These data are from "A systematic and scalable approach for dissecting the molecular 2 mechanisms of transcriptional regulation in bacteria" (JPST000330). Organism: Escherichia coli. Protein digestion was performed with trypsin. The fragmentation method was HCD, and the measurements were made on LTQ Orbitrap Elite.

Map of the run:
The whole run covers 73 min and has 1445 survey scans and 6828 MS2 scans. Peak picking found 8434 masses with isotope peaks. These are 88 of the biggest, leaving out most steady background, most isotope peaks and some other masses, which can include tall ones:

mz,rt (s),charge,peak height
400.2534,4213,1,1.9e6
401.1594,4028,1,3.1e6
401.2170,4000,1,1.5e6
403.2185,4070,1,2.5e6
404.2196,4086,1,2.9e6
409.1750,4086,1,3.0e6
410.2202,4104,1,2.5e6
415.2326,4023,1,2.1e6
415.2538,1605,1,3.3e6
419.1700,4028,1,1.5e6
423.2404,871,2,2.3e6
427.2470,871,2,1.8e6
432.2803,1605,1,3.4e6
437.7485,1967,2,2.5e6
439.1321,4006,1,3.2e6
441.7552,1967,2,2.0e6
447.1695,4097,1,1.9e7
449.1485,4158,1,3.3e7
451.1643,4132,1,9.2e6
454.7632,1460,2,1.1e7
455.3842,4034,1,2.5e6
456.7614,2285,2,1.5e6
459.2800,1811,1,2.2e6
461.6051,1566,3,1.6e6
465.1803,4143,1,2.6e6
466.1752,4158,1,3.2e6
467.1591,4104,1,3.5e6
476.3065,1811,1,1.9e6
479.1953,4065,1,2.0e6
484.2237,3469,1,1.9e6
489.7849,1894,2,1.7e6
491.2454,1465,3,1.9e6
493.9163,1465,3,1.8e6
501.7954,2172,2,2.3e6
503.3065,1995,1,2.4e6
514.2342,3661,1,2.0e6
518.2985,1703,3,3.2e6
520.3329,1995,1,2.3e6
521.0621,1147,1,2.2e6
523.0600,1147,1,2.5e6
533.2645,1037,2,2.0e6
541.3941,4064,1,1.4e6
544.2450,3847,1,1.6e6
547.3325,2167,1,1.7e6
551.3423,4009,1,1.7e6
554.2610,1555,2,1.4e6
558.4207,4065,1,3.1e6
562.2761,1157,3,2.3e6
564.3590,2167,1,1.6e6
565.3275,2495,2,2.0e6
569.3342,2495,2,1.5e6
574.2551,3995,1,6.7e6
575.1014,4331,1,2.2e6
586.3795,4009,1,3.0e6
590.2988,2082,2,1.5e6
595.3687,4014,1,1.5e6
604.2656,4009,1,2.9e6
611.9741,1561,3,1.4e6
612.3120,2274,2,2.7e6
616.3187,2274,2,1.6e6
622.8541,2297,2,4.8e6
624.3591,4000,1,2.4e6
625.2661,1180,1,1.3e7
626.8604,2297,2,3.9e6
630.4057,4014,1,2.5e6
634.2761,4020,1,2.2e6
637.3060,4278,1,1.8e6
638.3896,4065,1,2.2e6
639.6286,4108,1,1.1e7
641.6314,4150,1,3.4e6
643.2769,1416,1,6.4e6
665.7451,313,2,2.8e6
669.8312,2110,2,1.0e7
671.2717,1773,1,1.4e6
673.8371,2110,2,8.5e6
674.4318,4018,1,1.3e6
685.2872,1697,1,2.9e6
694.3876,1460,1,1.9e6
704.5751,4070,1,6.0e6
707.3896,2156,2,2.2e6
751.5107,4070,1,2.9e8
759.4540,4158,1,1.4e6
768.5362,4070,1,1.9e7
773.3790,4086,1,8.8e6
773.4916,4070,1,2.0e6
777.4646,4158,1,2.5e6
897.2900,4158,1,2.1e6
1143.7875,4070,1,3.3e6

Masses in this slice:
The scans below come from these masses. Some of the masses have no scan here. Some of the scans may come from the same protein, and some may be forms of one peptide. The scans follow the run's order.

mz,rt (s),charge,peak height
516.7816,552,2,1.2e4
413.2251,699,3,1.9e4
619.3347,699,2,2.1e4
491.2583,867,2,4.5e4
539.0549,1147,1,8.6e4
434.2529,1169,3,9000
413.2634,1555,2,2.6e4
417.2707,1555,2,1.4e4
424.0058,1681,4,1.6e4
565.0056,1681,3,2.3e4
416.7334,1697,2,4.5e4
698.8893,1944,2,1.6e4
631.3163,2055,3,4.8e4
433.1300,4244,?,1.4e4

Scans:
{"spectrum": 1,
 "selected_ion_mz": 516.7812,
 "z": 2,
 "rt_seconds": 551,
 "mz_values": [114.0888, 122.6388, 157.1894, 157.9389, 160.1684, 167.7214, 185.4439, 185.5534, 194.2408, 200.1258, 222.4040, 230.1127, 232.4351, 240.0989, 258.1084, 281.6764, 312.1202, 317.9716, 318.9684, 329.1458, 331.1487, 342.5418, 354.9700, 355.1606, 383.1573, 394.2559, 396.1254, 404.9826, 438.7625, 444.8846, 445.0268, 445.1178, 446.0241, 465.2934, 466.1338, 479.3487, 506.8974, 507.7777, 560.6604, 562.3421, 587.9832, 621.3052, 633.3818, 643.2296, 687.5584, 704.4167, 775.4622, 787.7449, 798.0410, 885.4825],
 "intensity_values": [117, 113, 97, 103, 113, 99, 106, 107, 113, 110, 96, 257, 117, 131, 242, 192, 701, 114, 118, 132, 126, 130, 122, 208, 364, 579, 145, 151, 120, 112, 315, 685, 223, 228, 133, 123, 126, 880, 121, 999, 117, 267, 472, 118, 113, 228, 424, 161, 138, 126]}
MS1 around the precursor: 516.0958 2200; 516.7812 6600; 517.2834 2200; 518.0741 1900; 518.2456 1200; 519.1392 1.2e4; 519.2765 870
Putative peptide: QEAAAPAPAAK(+8)
Confidence: almost certain
Other possibilities: none close
Source protein: Dihydrolipoyllysine-residue acetyltransferase component of pyruvate dehydrogenase complex (aceF, P06959)
What each peak is:
394.2559: y4+
465.2934: y5+
562.3421: y6+
281.6764: y6++
633.3818: y7+
704.4167: y8+
775.4622: y9+
258.1084: b2+
329.1458: b3+
240.0989: b2-H2O+
312.1202: b3-NH3+
383.1573: b4-NH3+
621.3052: b7-H2O+
230.1127: a2+
507.7777: parent-H2O++

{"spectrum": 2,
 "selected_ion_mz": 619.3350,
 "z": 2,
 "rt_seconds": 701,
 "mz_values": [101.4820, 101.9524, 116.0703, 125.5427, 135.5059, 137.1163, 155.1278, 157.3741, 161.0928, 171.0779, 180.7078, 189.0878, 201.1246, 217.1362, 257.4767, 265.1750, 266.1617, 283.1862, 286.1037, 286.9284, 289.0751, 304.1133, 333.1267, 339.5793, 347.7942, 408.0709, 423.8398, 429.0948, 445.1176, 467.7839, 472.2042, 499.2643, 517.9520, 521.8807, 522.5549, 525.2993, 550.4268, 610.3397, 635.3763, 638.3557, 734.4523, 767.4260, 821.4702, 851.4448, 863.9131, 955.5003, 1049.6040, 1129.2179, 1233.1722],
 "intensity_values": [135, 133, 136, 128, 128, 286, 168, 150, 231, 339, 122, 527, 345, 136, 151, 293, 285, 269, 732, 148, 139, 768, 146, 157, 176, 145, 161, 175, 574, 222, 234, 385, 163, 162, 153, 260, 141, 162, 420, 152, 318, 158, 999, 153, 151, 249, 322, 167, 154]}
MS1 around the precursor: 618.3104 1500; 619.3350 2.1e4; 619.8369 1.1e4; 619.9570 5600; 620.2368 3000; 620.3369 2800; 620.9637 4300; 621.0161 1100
Putative peptide: STDISVK(+8)TDQK(+8)
Confidence: almost certain
Other possibilities: none close
Source protein: Osmotically-inducible protein Y (osmY, P0AFH8)
What each peak is:
155.1278: y1+
283.1862: y2+
499.2643: y4+
635.3763: y5+
734.4523: y6+
821.4702: y7+
467.7839: y8++
1049.6040: y9+
525.2993: y9++
189.0878: b2+
304.1133: b3+
955.5003: b9+
137.1163: y1-H2O+
265.1750: y2-H2O+
266.1617: y2-NH3+
171.0779: b2-H2O+
286.1037: b3-H2O+
161.0928: a2+
610.3397: parent-H2O++
201.1246: int IS

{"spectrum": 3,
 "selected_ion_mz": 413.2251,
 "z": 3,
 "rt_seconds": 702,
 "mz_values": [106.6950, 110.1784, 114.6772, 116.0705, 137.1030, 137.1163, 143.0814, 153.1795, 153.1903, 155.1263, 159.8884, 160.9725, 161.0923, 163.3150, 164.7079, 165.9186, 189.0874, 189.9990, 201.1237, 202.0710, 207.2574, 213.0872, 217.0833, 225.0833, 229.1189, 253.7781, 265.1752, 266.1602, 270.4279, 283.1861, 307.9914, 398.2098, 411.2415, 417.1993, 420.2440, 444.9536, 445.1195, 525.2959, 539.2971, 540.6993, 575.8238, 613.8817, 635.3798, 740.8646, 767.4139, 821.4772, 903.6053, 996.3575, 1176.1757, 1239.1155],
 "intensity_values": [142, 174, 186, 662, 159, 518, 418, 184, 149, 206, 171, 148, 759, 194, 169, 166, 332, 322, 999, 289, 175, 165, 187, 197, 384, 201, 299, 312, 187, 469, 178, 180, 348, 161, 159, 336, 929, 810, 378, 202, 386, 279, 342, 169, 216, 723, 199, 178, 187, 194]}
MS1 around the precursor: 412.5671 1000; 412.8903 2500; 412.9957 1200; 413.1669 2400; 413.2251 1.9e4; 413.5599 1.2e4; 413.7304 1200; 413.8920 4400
The same neutral mass as scan 2, at another charge and at about the same time. Recurring here: that scan's b2+, y1+, y2+, y5+, y7+ and y9++.
Putative peptide: STDISVK(+8)TDQK(+8)
Confidence: almost certain
Other possibilities: none close
Source protein: Osmotically-inducible protein Y (osmY, P0AFH8)
What each peak is:
155.1263: y1+
283.1861: y2+
398.2098: y3+
635.3798: y5+
821.4772: y7+
411.2415: y7++
525.2959: y9++
575.8238: y10++
189.0874: b2+
417.1993: b4+
137.1163: y1-H2O+
265.1752: y2-H2O+
266.1602: y2-NH3+
161.0923: a2+

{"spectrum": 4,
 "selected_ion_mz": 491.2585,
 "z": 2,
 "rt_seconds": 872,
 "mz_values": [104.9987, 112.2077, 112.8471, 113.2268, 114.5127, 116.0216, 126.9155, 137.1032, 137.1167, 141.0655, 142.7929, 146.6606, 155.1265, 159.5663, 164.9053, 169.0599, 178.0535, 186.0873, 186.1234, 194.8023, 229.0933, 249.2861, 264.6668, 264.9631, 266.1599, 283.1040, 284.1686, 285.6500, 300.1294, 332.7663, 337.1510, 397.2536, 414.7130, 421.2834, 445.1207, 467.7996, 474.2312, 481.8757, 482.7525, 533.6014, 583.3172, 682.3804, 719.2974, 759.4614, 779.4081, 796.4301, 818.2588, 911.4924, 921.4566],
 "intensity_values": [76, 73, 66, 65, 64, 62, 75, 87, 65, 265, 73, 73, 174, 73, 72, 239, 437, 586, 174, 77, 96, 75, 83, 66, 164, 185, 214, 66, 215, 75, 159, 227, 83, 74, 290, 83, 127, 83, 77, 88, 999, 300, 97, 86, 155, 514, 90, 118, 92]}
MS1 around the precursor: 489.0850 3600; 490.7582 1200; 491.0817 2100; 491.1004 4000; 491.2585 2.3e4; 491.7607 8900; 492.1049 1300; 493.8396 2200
Putative peptide: ANNVGELEK(+8)
Confidence: almost certain
Other possibilities: none close
Source protein: Uncharacterized protein YibN (yibN, P0AG29)
What each peak is:
155.1265: y1+
284.1686: y2+
397.2536: y3+
583.3172: y5+
682.3804: y6+
796.4301: y7+
186.0873: b2+
300.1294: b3+
137.1167: y1-H2O+
266.1599: y2-H2O+
779.4081: y7-NH3+
169.0599: b2-NH3+
283.1040: b3-NH3+
229.0933: int NN

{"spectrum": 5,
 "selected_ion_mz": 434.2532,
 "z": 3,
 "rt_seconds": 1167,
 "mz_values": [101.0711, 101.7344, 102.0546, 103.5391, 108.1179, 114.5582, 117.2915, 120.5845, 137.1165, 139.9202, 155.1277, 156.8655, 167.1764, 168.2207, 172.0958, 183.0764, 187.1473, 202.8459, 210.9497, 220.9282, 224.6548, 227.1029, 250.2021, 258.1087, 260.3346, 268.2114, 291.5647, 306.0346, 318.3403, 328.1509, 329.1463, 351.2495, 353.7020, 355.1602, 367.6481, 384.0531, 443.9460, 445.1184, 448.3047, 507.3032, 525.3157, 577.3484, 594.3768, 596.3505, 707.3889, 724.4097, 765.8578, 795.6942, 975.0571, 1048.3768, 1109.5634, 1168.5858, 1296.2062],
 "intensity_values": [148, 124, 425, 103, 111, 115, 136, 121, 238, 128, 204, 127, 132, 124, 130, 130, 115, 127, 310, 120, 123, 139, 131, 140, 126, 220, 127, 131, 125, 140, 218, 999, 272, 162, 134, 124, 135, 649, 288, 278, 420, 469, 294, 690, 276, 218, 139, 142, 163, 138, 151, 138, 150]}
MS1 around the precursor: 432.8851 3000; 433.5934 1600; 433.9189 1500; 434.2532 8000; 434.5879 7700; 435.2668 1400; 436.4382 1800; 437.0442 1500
Putative peptide: K(+8)LTPEQAEQIK(+8)
Confidence: almost certain
Other possibilities: none close
Source protein: Oxygen-insensitive NAD(P)H nitroreductase (nfsB, P38489)
What each peak is:
155.1277: y1+
268.2114: y2+
525.3157: y4+
596.3505: y5+
724.4097: y6+
250.2021: b2+
351.2495: b3+
448.3047: b4+
224.6548: b4++
577.3484: b5+
137.1165: y1-H2O+
507.3032: y4-H2O+
707.3889: y6-NH3+
353.7020: y6-H2O++
227.1029: int PE
258.1087: int EQ
328.1509: int TPE
329.1463: int EQA
355.1602: int PEQ
101.0711: immonium Q
102.0546: immonium E

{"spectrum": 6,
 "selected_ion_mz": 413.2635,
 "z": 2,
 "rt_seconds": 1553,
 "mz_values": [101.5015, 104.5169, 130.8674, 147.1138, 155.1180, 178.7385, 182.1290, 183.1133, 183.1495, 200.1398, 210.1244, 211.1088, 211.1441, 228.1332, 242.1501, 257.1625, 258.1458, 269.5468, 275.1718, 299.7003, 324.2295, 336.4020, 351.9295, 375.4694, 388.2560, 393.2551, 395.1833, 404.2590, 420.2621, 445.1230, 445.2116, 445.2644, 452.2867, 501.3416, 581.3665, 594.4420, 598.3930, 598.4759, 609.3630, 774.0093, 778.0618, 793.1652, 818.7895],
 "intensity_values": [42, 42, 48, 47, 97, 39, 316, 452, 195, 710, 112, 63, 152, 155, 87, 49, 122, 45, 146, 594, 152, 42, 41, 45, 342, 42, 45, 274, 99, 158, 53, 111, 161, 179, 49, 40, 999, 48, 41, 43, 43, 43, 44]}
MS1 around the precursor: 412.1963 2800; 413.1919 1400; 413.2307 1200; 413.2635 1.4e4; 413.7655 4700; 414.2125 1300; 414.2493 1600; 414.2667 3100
Putative peptide: QVPILQK
Confidence: almost certain
Other possibilities: none close
Source protein: Glutaredoxin 2 (grxB, P0AC61)
What each peak is:
147.1138: y1+
275.1718: y2+
388.2560: y3+
501.3416: y4+
598.3930: y5+
299.7003: y5++
228.1332: b2+
257.1625: y2-H2O+
258.1458: y2-NH3+
581.3665: y5-NH3+
210.1244: b2-H2O+
211.1088: b2-NH3+
420.2621: b4-H2O+
200.1398: a2+
404.2590: parent-H2O++
183.1495: int PI-CO
211.1441: int PI
242.1501: int LQ
324.2295: int PIL
452.2867: int PILQ

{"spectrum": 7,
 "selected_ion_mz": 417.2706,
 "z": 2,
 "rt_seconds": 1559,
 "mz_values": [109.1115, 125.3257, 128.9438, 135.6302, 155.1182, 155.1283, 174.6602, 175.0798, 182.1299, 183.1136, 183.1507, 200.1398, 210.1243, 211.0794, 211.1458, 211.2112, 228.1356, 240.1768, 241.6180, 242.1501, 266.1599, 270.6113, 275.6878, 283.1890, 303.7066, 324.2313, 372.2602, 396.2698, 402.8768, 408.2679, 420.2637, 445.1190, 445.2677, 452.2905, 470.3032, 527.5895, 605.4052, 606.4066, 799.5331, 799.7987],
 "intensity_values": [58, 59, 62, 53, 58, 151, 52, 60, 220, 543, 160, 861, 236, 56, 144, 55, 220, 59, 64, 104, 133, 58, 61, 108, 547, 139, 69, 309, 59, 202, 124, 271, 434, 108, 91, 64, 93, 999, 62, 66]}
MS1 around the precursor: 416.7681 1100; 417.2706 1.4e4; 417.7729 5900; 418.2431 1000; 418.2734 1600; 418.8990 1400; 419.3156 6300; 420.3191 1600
Relative to scan 6, the neutral mass is about 8.01 Da heavier. Recurring here: scan 6's b2+. Shifted by that mass, divided by the ion's charge: scan 6's y1+ to 155.1283, y2+ to 283.1890, y3+ to 396.2698, y5+ to 606.4066, y5++ to 303.7066.
Putative peptide: QVPILQK(+8)
Confidence: almost certain
Other possibilities: none close
Source protein: Glutaredoxin 2 (grxB, P0AC61)
What each peak is:
155.1283: y1+
283.1890: y2+
396.2698: y3+
606.4066: y5+
303.7066: y5++
228.1356: b2+
266.1599: y2-NH3+
210.1243: b2-H2O+
420.2637: b4-H2O+
200.1398: a2+
408.2679: parent-H2O++
183.1507: int PI-CO
211.1458: int PI
242.1501: int LQ
324.2313: int PIL
452.2905: int PILQ

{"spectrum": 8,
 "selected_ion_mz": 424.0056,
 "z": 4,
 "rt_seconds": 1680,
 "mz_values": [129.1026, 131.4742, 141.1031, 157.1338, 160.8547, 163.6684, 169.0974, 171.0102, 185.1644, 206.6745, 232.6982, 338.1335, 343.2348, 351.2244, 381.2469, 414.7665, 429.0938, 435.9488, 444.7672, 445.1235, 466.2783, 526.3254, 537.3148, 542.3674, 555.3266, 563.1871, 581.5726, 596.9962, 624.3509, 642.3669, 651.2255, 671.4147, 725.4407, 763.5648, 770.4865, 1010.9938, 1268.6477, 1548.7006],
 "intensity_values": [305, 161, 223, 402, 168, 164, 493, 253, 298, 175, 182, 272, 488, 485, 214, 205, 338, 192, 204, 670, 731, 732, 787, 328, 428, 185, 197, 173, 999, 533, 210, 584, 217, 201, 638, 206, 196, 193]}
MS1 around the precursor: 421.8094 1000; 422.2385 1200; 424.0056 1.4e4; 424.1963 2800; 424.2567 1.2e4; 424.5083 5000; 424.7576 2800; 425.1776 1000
Putative peptide: EVRVASPAIVEAKPVK
Confidence: highly likely
Other possibilities: none close
Source protein: Negative modulator of initiation of replication (seqA, P0AFY8)
What each peak is:
343.2348: y3+
542.3674: y5+
671.4147: y6+
770.4865: y7+
526.3254: y10++
351.2244: y10+++
555.3266: b5+
642.3669: b6+
129.1026: y1-H2O+
466.2783: b4-H2O+
537.3148: b5-H2O+
624.3509: b6-H2O+
141.1031: int PA-CO
169.0974: int PA
381.2469: int PAIV

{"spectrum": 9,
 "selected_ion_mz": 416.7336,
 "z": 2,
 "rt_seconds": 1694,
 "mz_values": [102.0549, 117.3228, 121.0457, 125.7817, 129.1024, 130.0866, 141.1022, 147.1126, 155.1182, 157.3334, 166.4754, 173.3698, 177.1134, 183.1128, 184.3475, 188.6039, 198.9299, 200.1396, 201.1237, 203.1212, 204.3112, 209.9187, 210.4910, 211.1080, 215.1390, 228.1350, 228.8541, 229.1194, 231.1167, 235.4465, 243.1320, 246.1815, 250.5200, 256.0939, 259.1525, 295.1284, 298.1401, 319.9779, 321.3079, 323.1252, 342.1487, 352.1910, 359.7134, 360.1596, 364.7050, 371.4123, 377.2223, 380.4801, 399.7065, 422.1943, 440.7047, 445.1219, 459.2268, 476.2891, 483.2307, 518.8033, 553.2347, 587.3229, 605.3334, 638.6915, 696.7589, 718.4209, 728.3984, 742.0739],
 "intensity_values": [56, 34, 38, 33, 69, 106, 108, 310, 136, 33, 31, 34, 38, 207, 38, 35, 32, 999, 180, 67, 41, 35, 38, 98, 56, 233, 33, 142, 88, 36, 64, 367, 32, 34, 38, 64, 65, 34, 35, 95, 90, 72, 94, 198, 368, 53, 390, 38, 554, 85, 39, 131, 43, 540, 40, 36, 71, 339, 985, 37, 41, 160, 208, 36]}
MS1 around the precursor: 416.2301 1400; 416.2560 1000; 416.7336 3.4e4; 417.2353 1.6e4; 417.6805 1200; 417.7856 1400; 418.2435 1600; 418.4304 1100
Putative peptide: NLEVMVK
Confidence: almost certain
Other possibilities: none close
Source protein: Small ribosomal subunit protein uS11 (rpsK, P0A7S1)
What each peak is:
147.1126: y1+
246.1815: y2+
377.2223: y3+
476.2891: y4+
605.3334: y5+
718.4209: y6+
359.7134: y6++
228.1350: b2+
129.1024: y1-H2O+
130.0866: y1-NH3+
587.3229: y5-H2O+
211.1080: b2-NH3+
200.1396: a2+
201.1237: int EV-CO
203.1212: int VM-CO
215.1390: int LE-CO
229.1194: int EV
231.1167: int VM
243.1320: int LE
342.1487: int EVM-H2O
360.1596: int EVM
459.2268: int EVMV
102.0549: immonium E

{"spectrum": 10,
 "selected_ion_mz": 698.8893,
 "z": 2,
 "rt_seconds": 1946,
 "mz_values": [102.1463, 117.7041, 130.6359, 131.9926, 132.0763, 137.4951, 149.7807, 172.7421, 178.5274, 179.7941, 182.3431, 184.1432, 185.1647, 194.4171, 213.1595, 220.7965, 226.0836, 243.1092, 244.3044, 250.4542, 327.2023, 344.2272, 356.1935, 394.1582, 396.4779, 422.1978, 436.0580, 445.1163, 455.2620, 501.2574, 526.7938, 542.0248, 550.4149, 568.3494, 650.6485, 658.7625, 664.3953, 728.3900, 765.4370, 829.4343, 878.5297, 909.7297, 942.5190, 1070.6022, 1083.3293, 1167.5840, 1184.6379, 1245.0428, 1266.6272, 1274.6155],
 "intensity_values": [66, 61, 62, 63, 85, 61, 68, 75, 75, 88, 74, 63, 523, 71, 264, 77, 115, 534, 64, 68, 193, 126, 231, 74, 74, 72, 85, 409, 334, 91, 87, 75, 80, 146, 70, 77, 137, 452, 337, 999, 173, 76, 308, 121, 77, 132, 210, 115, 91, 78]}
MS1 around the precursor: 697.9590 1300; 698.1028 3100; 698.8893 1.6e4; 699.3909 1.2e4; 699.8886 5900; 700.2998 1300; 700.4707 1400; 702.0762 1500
Putative peptide: VINQLTGGLAGM(ox)AK(+8)
Confidence: highly likely
Other possibilities: none close
Source protein: Dihydrolipoyl dehydrogenase (lpdA, P0A9P2)
What each peak is:
501.2574: y5+
728.3900: y8+
829.4343: y9+
942.5190: y10+
1184.6379: y12+
213.1595: b2+
327.2023: b3+
455.2620: b4+
568.3494: b5+
664.3953: y8-CH4SO+
526.7938: y11-H2O++
1167.5840: y12-NH3+
765.4370: b8-H2O+
878.5297: b9-H2O+
185.1647: a2+
243.1092: int NQ
356.1935: int INQ

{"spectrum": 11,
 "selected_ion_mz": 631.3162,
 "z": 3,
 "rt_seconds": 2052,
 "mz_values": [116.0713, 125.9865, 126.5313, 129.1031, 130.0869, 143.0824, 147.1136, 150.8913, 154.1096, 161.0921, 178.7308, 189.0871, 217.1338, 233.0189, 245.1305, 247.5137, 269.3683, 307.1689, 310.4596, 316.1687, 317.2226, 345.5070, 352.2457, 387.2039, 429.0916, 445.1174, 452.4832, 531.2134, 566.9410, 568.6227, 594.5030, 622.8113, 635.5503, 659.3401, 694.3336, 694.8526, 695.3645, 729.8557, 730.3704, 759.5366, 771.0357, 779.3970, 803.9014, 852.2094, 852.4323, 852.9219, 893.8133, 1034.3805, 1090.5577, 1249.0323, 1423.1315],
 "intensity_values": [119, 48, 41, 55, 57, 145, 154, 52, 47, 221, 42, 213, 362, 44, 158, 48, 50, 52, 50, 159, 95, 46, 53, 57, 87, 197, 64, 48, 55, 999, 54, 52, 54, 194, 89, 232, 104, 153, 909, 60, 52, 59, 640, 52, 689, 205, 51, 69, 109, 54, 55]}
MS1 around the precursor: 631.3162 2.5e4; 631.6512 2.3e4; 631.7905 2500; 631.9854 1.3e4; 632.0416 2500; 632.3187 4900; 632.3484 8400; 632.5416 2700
Putative peptide: STPFAAQVAAERC(cam)ADAVK
Confidence: highly likely
Other possibilities: none close
Source protein: Small ribosomal subunit protein uS11 (rpsK, P0A7S1)
What each peak is:
147.1136: y1+
317.2226: y3+
659.3401: y12++
694.8526: y13++
730.3704: y14++
803.9014: y15++
852.4323: y16++
568.6227: y16+++
189.0871: b2+
129.1031: y1-H2O+
130.0869: y1-NH3+
161.0921: a2+
143.0824: int AA
217.1338: int PF-CO
245.1305: int PF
316.1687: int PFA
387.2039: int PFAA
695.3645: y13++ M+1
852.9219: y16++ M+1

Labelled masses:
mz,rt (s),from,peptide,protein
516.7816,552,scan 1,QEAAAPAPAAK(+8),aceF
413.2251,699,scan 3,STDISVK(+8)TDQK(+8),osmY
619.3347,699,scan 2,STDISVK(+8)TDQK(+8),osmY
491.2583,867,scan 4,ANNVGELEK(+8),yibN
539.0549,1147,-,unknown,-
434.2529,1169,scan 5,K(+8)LTPEQAEQIK(+8),nfsB
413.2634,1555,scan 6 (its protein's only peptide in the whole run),QVPILQK,grxB (rests on one peptide)
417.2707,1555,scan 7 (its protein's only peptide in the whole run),QVPILQK(+8),grxB (rests on one peptide)
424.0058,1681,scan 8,EVRVASPAIVEAKPVK,seqA
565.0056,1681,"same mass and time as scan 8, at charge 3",EVRVASPAIVEAKPVK,seqA
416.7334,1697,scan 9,NLEVMVK,rpsK
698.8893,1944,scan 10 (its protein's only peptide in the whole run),VINQLTGGLAGM(ox)AK(+8),lpdA (rests on one peptide)
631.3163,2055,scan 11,STPFAAQVAAERC(cam)ADAVK,rpsK
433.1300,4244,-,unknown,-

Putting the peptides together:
- Scans 9 and 11: 2 peptides of Small ribosomal subunit protein uS11 (rpsK, P0A7S1). These scans cover residues 58-75 and 81-87 of its 129 residues.